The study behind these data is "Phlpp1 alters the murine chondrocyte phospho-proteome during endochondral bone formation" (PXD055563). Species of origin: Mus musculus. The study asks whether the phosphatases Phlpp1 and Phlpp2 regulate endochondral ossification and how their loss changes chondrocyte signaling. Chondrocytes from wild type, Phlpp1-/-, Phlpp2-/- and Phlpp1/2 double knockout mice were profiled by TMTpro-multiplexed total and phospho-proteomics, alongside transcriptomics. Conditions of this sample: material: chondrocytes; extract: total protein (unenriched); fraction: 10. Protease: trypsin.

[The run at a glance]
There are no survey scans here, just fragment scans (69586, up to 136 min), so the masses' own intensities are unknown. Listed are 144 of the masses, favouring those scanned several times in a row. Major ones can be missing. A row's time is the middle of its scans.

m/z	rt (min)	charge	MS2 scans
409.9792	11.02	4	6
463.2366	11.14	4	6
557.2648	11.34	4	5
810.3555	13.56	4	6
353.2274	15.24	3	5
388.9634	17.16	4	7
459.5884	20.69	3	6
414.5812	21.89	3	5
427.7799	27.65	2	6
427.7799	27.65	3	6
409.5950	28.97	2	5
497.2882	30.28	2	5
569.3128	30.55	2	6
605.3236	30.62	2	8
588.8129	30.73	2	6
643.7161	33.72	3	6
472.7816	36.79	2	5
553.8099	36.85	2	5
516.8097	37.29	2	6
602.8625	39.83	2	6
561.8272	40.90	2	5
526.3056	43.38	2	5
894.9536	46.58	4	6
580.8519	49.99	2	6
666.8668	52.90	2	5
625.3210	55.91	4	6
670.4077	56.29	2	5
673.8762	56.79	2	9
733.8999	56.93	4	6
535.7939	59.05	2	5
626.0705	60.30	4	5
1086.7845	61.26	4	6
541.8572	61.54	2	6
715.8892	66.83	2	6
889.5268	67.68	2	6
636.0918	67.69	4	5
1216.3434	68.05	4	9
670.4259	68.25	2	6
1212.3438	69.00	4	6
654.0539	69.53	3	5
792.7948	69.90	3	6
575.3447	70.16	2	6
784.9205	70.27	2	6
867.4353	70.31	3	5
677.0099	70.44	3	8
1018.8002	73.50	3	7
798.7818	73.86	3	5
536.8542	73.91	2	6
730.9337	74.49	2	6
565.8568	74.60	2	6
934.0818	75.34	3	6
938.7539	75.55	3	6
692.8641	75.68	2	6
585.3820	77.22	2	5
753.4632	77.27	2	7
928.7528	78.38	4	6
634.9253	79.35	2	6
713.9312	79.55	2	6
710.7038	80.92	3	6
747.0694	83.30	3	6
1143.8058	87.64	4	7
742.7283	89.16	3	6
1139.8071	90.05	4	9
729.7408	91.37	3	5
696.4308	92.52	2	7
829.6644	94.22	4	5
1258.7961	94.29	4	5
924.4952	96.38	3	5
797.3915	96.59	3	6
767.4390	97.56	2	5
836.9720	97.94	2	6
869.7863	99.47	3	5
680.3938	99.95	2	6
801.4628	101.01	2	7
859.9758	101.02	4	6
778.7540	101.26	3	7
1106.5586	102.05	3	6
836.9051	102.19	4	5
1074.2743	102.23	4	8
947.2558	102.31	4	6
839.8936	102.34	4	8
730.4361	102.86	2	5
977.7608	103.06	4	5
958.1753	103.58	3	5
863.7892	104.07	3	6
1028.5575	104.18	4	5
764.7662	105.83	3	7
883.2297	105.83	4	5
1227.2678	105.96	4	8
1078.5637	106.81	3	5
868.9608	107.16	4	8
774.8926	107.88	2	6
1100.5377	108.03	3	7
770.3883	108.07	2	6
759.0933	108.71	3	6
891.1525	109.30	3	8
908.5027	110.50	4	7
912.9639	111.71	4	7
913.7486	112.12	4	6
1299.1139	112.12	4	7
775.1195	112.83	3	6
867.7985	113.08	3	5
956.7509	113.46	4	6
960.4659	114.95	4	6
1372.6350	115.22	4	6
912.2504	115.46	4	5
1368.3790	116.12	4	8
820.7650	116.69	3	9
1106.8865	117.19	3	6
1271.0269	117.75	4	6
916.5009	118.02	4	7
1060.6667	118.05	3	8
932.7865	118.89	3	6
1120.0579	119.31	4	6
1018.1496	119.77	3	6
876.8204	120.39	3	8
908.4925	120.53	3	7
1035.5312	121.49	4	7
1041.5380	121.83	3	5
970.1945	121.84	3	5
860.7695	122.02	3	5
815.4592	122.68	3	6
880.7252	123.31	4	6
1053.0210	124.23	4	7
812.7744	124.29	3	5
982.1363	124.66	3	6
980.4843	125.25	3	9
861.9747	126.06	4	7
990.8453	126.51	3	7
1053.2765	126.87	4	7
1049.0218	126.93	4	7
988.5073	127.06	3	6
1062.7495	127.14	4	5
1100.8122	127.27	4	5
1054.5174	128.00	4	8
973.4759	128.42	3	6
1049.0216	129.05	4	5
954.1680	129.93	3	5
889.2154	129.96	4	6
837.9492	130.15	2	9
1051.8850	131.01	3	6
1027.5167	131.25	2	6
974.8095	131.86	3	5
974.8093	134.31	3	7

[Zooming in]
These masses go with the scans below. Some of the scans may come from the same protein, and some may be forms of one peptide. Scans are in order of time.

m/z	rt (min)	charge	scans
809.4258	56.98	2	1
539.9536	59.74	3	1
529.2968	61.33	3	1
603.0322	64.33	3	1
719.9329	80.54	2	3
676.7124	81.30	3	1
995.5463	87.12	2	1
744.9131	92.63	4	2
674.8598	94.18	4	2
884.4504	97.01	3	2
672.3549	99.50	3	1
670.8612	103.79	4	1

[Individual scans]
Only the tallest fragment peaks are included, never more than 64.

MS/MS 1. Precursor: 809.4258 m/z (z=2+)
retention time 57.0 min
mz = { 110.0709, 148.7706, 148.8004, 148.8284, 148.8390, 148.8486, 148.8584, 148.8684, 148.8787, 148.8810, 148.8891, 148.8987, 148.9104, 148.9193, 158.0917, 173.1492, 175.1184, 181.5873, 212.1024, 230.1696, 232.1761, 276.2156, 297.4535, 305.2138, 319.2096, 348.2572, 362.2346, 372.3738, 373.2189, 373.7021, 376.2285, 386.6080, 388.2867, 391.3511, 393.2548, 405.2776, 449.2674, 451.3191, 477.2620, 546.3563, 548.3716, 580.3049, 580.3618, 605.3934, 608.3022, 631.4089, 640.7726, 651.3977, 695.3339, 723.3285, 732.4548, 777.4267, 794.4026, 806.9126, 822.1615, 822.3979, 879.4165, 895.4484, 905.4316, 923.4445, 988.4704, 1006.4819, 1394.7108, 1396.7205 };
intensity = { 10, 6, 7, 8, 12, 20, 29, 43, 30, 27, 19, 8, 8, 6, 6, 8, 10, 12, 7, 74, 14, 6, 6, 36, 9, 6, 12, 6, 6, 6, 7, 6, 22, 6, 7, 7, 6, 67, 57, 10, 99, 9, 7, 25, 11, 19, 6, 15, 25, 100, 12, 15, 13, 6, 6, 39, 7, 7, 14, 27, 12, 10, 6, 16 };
Fragment assignments:
* 451.3191 = y1+
* 548.3716 = y2+
* 362.2346 = b1+
* 477.2620 = b2+
* 608.3022 = b3+
* 723.3285 = b4+
* 822.3979 = b5+
* 923.4445 = b6+
* 631.4089 = y3-CH4SO+
* 732.4548 = y4-CH4SO+
* 905.4316 = b6-H2O+
* 1006.4819 = b7-CH4SO+
* 449.2674 = a2+
* 580.3049 = a3+
* 695.3339 = a4+
* 794.4026 = a5+
* 895.4484 = a6+
* 777.4267 = precursor-CH4SO++
* 305.2138 = intact tag
Rank 1: [TMTpro]-GDMDVTM[Oxidation]PK[TMTpro] - near certain, 99%
From: AHNAK nucleoprotein (Ahnak, E9Q616)

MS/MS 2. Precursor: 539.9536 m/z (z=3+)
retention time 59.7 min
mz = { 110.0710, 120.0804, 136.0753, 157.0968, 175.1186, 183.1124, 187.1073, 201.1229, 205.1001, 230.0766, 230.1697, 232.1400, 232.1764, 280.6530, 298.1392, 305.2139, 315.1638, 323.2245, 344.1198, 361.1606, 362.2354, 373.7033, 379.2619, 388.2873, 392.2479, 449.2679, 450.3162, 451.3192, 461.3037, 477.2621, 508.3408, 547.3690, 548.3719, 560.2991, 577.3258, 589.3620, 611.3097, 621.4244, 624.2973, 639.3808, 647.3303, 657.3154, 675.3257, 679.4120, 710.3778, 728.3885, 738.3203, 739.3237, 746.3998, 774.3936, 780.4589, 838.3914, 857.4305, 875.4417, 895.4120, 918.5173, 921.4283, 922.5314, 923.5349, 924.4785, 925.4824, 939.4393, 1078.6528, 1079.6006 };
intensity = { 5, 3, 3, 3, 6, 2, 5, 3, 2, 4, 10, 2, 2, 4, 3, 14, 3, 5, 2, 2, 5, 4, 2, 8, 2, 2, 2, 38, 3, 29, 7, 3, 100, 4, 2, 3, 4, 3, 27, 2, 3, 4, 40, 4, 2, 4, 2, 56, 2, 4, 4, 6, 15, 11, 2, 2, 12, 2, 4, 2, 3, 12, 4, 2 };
The same neutral mass as scan 1, in a different charge state, but 3 min later. A modification may sit on another residue here, which would move the fragments between the two sites. The peaks in common include scan 1's b1+, b2+, y1+ and y2+.
Fragment assignments:
* 451.3192 = y1+
* 548.3719 = y2+
* 679.4120 = y3+
* 780.4589 = y4+
* 362.2354 = b1+
* 477.2621 = b2+
* 624.2973 = b3+
* 739.3237 = b4+
* 838.3914 = b5+
* 939.4393 = b6+
* 560.2991 = b3-CH4SO+
* 675.3257 = b4-CH4SO+
* 774.3936 = b5-CH4SO+
* 875.4417 = b6-CH4SO+
* 921.4283 = b6-H2O+
* 449.2679 = a2+
* 183.1124 = internal VT-H2O
* 201.1229 = internal VT
* 305.2139 = intact tag
Rank 1: [TMTpro]-GDM[Oxidation]DVTMPK[TMTpro] - near certain, 99%
From: AHNAK nucleoprotein (Ahnak, E9Q616)

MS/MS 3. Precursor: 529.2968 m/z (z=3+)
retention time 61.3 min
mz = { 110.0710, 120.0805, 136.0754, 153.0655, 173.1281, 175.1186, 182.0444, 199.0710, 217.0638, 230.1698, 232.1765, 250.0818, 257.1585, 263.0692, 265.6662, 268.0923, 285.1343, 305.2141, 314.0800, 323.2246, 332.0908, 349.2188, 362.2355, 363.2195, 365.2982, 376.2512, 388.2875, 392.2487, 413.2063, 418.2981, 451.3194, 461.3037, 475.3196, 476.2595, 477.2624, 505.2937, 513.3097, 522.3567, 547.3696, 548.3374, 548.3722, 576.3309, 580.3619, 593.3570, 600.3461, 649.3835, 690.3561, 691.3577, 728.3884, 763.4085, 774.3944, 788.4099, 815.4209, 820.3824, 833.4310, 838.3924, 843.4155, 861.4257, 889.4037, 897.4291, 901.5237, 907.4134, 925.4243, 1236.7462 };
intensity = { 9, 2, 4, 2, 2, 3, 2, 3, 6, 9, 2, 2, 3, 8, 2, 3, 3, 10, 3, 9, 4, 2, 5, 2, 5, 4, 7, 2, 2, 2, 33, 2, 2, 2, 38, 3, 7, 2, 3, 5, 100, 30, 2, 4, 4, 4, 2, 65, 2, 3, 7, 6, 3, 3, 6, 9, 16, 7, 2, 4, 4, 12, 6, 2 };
Fragment assignments:
* 451.3194 = y1+
* 548.3722 = y2+
* 362.2355 = b1+
* 477.2624 = b2+
* 576.3309 = b3+
* 691.3577 = b4+
* 838.3924 = b5+
* 925.4243 = b6+
* 774.3944 = b5-CH4SO+
* 820.3824 = b5-H2O+
* 861.4257 = b6-CH4SO+
* 907.4134 = b6-H2O+
* 548.3374 = a3+
* 897.4291 = a6+
* 263.0692 = internal DM[Oxidation]
* 305.2141 = intact tag
Rank 1: [TMTpro]-GDVDM[Oxidation]SLPK[TMTpro] - near certain, 99%
From: AHNAK nucleoprotein (Ahnak, E9Q616)

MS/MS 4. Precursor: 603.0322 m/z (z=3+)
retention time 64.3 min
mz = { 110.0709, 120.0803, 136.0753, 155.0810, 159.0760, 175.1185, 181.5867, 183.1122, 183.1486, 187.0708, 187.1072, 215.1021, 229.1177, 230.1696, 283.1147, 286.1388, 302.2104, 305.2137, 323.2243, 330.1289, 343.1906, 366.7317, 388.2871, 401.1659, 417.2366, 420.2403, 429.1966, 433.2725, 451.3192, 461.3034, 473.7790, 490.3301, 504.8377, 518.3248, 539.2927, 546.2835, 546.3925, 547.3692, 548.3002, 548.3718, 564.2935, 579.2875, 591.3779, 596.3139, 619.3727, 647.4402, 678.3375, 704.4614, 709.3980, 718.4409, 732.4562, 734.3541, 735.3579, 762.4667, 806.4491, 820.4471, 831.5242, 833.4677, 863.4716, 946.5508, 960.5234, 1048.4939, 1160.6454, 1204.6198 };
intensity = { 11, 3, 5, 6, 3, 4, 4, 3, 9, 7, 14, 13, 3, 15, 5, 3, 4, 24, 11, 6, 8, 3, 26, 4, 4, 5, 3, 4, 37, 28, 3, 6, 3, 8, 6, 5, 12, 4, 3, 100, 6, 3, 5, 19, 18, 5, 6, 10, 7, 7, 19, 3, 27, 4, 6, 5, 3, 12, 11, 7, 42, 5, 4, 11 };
Fragment assignments:
* 451.3192 = y1+
* 548.3718 = y2+
* 647.4402 = y3+
* 762.4667 = y4+
* 546.3925 = b2+
* 302.2104 = b3++
* 732.4562 = b4+
* 366.7317 = b4++
* 831.5242 = b5+
* 946.5508 = b6+
* 473.7790 = b6++
* 1160.6454 = b8+
* 704.4614 = a4+
* 286.1388 = internal GEV
* 330.1289 = internal DVD
* 401.1659 = internal GEVD
* 429.1966 = internal VDVD
* 619.3727 = internal K[TMTpro]GE
* 718.4409 = internal K[TMTpro]GEV
* 305.2137 = intact tag
Rank 1: IK[TMTpro]GEVDVDVPK[TMTpro] - near certain, 99%
From: AHNAK nucleoprotein (Ahnak, E9Q616)

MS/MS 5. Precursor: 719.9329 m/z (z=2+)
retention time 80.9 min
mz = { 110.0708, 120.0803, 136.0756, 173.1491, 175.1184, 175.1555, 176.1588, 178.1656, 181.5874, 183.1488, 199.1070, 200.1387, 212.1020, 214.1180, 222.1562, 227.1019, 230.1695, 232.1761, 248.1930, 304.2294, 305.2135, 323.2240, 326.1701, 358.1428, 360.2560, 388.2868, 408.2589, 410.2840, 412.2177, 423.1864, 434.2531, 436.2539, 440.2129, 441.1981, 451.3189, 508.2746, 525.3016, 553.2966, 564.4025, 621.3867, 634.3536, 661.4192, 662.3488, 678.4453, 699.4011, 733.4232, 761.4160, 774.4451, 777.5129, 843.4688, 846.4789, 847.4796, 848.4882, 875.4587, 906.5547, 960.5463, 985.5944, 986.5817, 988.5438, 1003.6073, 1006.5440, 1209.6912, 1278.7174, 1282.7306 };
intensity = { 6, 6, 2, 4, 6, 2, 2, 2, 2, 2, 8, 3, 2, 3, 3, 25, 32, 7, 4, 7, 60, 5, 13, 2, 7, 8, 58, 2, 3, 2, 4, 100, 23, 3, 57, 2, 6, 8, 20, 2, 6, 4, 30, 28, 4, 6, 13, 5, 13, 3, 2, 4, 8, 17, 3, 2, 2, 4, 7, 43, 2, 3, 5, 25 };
Fragment assignments:
* 451.3189 = y1+
* 564.4025 = y2+
* 678.4453 = y3+
* 777.5129 = y4+
* 906.5547 = y5+
* 1003.6073 = y6+
* 436.2539 = b1+
* 662.3488 = b3+
* 761.4160 = b4+
* 875.4587 = b5+
* 988.5438 = b6+
* 661.4192 = y3-NH3+
* 985.5944 = y6-H2O+
* 986.5817 = y6-NH3+
* 408.2589 = a1+
* 634.3536 = a3+
* 733.4232 = a4+
* 960.5463 = a6+
* 199.1070 = internal PE-CO
* 214.1180 = internal VN
* 227.1019 = internal PE
* 326.1701 = internal PEV
* 440.2129 = internal PEVN
* 553.2966 = internal PEVNI
* 305.2135 = intact tag
Rank 1: [TMTpro]-MPEVNIK[TMTpro] - near certain, 99%
From: AHNAK nucleoprotein (Ahnak, E9Q616)

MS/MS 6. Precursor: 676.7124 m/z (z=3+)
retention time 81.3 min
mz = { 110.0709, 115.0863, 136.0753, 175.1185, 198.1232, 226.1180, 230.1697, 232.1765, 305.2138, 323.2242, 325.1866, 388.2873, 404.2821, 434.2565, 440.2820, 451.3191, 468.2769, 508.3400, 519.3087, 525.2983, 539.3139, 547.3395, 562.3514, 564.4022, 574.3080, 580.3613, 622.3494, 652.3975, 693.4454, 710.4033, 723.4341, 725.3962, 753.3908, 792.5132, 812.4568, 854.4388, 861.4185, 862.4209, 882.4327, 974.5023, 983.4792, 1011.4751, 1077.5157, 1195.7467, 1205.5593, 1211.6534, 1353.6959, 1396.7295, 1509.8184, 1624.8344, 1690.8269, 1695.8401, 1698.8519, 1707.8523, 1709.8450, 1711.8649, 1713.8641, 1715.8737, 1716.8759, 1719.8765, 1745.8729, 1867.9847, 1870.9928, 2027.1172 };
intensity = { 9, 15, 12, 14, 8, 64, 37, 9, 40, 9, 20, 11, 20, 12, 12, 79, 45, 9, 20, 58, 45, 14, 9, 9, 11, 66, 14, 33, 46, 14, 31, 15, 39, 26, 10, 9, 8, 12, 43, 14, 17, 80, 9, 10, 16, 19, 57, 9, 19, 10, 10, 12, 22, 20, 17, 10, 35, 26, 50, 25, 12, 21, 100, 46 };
Fragment assignments:
* 451.3191 = y1+
* 508.3400 = y2+
* 1211.6534 = y8+
* 1396.7295 = y10+
* 1509.8184 = y11+
* 1624.8344 = y12+
* 404.2821 = b1+
* 519.3087 = b2+
* 305.2138 = intact tag
Rank 1: [TMTpro]-VDINAPEVEVQGK[TMTpro] and a sodium ion in place of a proton (+21.982 Da), position not fixed by the fragments - long shot, 25%; or [TMTpro]-SFLALDWDPDLK[TMTpro] - long shot, 10%
From: AHNAK nucleoprotein (Ahnak, E9Q616), if the peptide is right

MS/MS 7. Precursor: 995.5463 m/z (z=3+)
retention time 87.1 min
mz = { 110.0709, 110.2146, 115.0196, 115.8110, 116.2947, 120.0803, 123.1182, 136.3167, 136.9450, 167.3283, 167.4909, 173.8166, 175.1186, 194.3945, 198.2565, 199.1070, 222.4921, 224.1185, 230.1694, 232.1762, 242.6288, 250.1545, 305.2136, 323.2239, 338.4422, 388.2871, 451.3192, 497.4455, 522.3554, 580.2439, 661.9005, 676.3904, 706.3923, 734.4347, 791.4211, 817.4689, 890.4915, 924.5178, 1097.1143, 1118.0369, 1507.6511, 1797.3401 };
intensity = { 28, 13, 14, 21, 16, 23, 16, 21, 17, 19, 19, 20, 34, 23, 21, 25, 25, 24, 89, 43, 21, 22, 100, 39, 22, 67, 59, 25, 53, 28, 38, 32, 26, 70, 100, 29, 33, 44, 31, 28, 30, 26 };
Fragment assignments:
* 451.3192 = y1+
* 522.3554 = y2+
* 734.4347 = y4+
* 1097.1143 = y14++
* 676.3904 = b4+
* 791.4211 = b5+
* 890.4915 = b6+
* 661.9005 = b7++
* 817.4689 = b10++
* 924.5178 = b12++
* 305.2136 = intact tag
Rank 1: [TMTpro]-GTNVDVK[TMTpro]VPDVDLEC[Carbamidomethyl]PDAK[TMTpro] via the M+1 peak - near certain, 99%
From: AHNAK nucleoprotein (Ahnak, E9Q616)

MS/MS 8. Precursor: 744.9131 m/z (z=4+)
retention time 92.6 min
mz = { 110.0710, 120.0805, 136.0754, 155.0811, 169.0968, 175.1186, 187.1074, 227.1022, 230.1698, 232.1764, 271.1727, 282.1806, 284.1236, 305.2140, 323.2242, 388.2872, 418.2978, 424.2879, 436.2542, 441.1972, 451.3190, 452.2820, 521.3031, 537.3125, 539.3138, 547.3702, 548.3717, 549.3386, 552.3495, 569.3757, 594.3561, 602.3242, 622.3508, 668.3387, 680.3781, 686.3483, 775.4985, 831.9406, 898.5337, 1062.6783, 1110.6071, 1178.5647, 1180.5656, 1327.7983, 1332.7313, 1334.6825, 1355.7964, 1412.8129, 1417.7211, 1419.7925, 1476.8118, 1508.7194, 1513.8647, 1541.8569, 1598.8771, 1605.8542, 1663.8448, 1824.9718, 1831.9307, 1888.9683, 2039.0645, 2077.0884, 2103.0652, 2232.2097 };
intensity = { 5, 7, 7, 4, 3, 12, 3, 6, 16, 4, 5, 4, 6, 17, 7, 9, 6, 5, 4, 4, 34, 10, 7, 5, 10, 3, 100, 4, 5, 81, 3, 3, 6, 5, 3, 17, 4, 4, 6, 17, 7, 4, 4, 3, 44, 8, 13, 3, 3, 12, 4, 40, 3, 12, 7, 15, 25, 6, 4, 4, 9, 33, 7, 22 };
Fragment assignments:
* 451.3190 = y1+
* 548.3717 = y2+
* 775.4985 = y4+
* 452.2820 = b1+
* 539.3138 = b2+
* 686.3483 = b3+
* 1419.7925 = b7+
* 1476.8118 = b8+
* 1605.8542 = b9+
* 831.9406 = b10++
* 1888.9683 = b12+
* 2103.0652 = b14+
* 521.3031 = b2-H2O+
* 622.3508 = b3-CH4SO+
* 668.3387 = b3-H2O+
* 1355.7964 = b7-CH4SO+
* 1412.8129 = b8-CH4SO+
* 1541.8569 = b9-CH4SO+
* 1598.8771 = b10-CH4SO+
* 1824.9718 = b12-CH4SO+
* 2039.0645 = b14-CH4SO+
* 424.2879 = a1+
* 284.1236 = internal EGP
* 441.1972 = internal PEVD
* 120.0805 = imm(F)
* 305.2140 = intact tag
Rank 1: [TMTpro]-FSM[Oxidation]PGFK[TMTpro]GEGPEVDVNLPK[TMTpro] - near certain, 99%
From: AHNAK nucleoprotein (Ahnak, E9Q616)

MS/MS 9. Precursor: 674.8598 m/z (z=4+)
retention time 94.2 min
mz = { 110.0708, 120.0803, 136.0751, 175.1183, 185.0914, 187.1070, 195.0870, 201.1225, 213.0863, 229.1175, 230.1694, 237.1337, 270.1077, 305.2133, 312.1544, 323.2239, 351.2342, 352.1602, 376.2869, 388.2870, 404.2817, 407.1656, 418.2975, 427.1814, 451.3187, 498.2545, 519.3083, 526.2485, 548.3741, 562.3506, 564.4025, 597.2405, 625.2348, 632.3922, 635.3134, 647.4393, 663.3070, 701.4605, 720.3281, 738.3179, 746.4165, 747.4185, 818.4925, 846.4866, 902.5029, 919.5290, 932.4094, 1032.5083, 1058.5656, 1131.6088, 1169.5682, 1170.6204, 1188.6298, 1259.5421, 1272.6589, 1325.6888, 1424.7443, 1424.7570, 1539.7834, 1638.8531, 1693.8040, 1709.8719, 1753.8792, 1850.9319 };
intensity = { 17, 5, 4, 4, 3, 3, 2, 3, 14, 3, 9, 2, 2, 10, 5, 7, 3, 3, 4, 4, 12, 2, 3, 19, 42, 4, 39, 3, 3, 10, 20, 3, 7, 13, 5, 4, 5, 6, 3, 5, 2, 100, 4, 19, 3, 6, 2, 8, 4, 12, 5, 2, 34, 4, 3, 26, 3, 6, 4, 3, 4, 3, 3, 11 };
Fragment assignments:
* 451.3187 = y1+
* 564.4025 = y2+
* 701.4605 = y3+
* 351.2342 = y3++
* 919.5290 = y4+
* 1131.6088 = y6+
* 1188.6298 = y7+
* 1325.6888 = y8+
* 1424.7570 = y9+
* 1539.7834 = y10+
* 1638.8531 = y11+
* 1753.8792 = y12+
* 1850.9319 = y13+
* 404.2817 = b1+
* 519.3083 = b2+
* 632.3922 = b3+
* 747.4185 = b4+
* 846.4866 = b5+
* 1058.5656 = b7+
* 1272.6589 = b9+
* 902.5029 = y4-NH3+
* 1170.6204 = y7-H2O+
* 376.2869 = a1+
* 818.4925 = a5+
* 185.0914 = internal PD-CO
* 195.0870 = internal HG
* 201.1225 = internal DI-CO
* 213.0863 = internal PD
* 229.1175 = internal DI
* 237.1337 = internal VH
* 270.1077 = internal GPD
* 312.1544 = internal DVP
* 352.1602 = internal DVH
* 407.1656 = internal HGPD
* 427.1814 = internal DVPD
* 526.2485 = internal PDVDV
* 663.3070 = internal PDVDVH
* 110.0708 = imm(H)
* 305.2133 = intact tag
Rank 1: [TMTpro]-VDIDVPDVDVHGPDW[Dioxidation]HLK[TMTpro] - very likely, 90%
From: AHNAK nucleoprotein (Ahnak, E9Q616)

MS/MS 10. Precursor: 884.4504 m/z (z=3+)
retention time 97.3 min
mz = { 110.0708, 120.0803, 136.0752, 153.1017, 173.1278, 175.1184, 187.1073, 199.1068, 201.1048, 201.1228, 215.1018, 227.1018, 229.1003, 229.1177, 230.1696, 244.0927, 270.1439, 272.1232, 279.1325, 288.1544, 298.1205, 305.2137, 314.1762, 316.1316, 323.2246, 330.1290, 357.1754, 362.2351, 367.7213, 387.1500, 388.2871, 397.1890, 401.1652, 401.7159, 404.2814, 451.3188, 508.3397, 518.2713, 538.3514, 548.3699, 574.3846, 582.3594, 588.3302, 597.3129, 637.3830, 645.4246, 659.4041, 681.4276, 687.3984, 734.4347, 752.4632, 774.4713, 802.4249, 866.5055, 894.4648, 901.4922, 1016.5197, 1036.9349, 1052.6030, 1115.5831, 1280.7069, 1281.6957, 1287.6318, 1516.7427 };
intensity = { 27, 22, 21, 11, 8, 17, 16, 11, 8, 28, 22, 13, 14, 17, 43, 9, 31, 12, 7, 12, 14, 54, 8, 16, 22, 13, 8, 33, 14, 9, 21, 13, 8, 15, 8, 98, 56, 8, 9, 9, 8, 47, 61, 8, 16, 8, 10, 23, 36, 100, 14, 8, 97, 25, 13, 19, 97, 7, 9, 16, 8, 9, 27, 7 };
Fragment assignments:
* 451.3188 = y1+
* 508.3397 = y2+
* 637.3830 = y3+
* 734.4347 = y4+
* 367.7213 = y4++
* 894.4648 = y5+
* 362.2351 = b1+
* 588.3302 = b3+
* 687.3984 = b4+
* 802.4249 = b5+
* 901.4922 = b6+
* 1016.5197 = b7+
* 1115.5831 = b8+
* 1287.6318 = b10+
* 659.4041 = a4+
* 187.1073 = internal VD-CO
* 199.1068 = internal PE-CO
* 201.1228 = internal EV-CO
* 215.1018 = internal VD
* 227.1018 = internal PE
* 229.1177 = internal EV
* 272.1232 = internal DVG
* 330.1290 = internal DVD
* 387.1500 = internal DVGD
* 401.1652 = internal GDID
* 305.2137 = intact tag
Rank 1: [TMTpro]-GPEVDVDVGDIDIEC[Carbamidomethyl]PEGK[TMTpro] - near certain, 99%
From: AHNAK nucleoprotein (Ahnak, E9Q616)

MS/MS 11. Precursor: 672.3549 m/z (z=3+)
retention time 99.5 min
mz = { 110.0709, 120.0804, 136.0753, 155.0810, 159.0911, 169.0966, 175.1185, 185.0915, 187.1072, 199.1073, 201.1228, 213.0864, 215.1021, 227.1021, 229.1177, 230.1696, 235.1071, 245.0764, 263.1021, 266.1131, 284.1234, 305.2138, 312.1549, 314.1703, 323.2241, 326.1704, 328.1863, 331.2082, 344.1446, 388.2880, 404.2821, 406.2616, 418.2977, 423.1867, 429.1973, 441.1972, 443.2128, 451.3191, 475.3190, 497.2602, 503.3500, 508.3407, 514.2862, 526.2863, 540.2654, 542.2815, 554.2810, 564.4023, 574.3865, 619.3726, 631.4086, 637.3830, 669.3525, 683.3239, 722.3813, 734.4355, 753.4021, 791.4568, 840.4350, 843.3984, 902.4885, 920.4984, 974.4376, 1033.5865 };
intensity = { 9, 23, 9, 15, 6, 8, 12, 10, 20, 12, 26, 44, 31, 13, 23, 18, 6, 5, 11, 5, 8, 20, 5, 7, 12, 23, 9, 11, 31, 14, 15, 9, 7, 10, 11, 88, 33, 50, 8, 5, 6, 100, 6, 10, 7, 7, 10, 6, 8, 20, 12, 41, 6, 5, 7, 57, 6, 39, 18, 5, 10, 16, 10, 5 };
Fragment assignments:
* 451.3191 = y1+
* 508.3407 = y2+
* 637.3830 = y3+
* 734.4355 = y4+
* 791.4568 = y5+
* 920.4984 = y6+
* 1033.5865 = y7+
* 215.1021 = b2+
* 328.1863 = b3+
* 443.2128 = b4+
* 542.2815 = b5+
* 619.3726 = y3-H2O+
* 902.4885 = y6-H2O+
* 187.1072 = a2+
* 514.2862 = a5+
* 266.1131 = internal EGP-H2O
* 284.1234 = internal EGP
* 312.1549 = internal DVP
* 326.1704 = internal PDL
* 344.1446 = internal DID
* 441.1972 = internal PDLD
* 554.2810 = internal PDLDI
* 683.3239 = internal PDLDIE
* 305.2138 = intact tag
Rank 1: VDIDVPDLDIEGPEGK[TMTpro] - near certain, 99%
From: AHNAK nucleoprotein (Ahnak, E9Q616)

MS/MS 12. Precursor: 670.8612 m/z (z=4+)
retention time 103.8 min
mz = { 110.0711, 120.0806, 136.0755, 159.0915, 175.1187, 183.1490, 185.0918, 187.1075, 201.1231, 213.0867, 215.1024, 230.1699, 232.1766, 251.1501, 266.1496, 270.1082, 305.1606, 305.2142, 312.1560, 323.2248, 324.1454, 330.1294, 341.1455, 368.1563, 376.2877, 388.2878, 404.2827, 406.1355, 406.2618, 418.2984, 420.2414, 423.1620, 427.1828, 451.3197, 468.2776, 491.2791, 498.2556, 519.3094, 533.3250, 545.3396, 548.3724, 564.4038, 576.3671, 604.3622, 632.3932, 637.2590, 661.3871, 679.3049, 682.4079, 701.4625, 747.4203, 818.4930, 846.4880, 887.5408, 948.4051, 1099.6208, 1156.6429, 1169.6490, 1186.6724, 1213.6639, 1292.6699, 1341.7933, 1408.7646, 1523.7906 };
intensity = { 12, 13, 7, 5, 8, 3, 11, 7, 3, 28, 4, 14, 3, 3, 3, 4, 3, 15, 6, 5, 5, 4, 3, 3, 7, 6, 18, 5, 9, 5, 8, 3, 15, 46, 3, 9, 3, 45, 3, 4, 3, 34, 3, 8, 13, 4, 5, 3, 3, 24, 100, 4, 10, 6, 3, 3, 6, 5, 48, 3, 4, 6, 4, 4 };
Compared with scan 9, the neutral mass is about 15.99 Da lighter. The peaks in common include that scan's b1+, b2+, b3+, b4+, b5+, y1+, y2+ and y3+. Moved by the same mass: scan 9's y9+ to 1408.7646, y10+ to 1523.7906.
Fragment assignments:
* 451.3197 = y1+
* 564.4038 = y2+
* 701.4625 = y3+
* 887.5408 = y4+
* 1099.6208 = y6+
* 1156.6429 = y7+
* 1408.7646 = y9+
* 1523.7906 = y10+
* 404.2827 = b1+
* 519.3094 = b2+
* 632.3932 = b3+
* 747.4203 = b4+
* 846.4880 = b5+
* 1292.6699 = y8-NH3+
* 376.2877 = a1+
* 818.4930 = a5+
* 185.0918 = internal PD-CO
* 187.1075 = internal DV-CO
* 213.0867 = internal PD
* 215.1024 = internal DV
* 251.1501 = internal HL
* 270.1082 = internal GPD
* 312.1560 = internal DVP
* 324.1454 = internal WH
* 330.1294 = internal DVD
* 368.1563 = internal DVH[Oxidation]
* 423.1620 = internal H[Oxidation]GPD
* 427.1828 = internal DVPD
* 679.3049 = internal PDVDVH[Oxidation]
* 110.0711 = imm(H)
* 159.0915 = imm(W)
* 305.2142 = intact tag
Rank 1: [TMTpro]-VDIDVPDVDVH[Oxidation]GPDWHLK[TMTpro] - likely, 70%
From: AHNAK nucleoprotein (Ahnak, E9Q616), if the peptide is right

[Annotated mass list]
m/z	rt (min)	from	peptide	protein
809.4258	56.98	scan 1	[TMTpro]-GDMDVTM[Oxidation]PK[TMTpro]	Ahnak
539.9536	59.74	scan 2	[TMTpro]-GDM[Oxidation]DVTMPK[TMTpro]	Ahnak
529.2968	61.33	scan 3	[TMTpro]-GDVDM[Oxidation]SLPK[TMTpro]	Ahnak
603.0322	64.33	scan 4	IK[TMTpro]GEVDVDVPK[TMTpro]	Ahnak
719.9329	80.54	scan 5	[TMTpro]-MPEVNIK[TMTpro]	Ahnak
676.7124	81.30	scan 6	[TMTpro]-VDINAPEVEVQGK[TMTpro] + a sodium ion in place of a proton (+21.982 Da) (site open) (only a guess)	Ahnak, if the peptide is right
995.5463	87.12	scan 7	[TMTpro]-GTNVDVK[TMTpro]VPDVDLEC[Carbamidomethyl]PDAK[TMTpro] via the M+1 peak	Ahnak
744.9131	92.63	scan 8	[TMTpro]-FSM[Oxidation]PGFK[TMTpro]GEGPEVDVNLPK[TMTpro]	Ahnak
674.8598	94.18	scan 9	[TMTpro]-VDIDVPDVDVHGPDW[Dioxidation]HLK[TMTpro]	Ahnak
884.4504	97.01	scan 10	[TMTpro]-GPEVDVDVGDIDIEC[Carbamidomethyl]PEGK[TMTpro]	Ahnak
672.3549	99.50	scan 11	VDIDVPDLDIEGPEGK[TMTpro]	Ahnak
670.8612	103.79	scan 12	[TMTpro]-VDIDVPDVDVH[Oxidation]GPDWHLK[TMTpro] (uncertain)	Ahnak, if the peptide is right

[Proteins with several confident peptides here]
- Scans 1, 2, 3, 4, 5, 7, 8, 9, 10 and 11: 9 peptides of AHNAK nucleoprotein (Ahnak, E9Q616). These scans cover residues 1729-1747, 1781-1789, 1860-1875, 1931-1949, 2384-2394, 2606-2623, 2835-2843, 2886-2904 and 2937-2943 of its 5656 residues. Scans 6 and 12 may belong here too.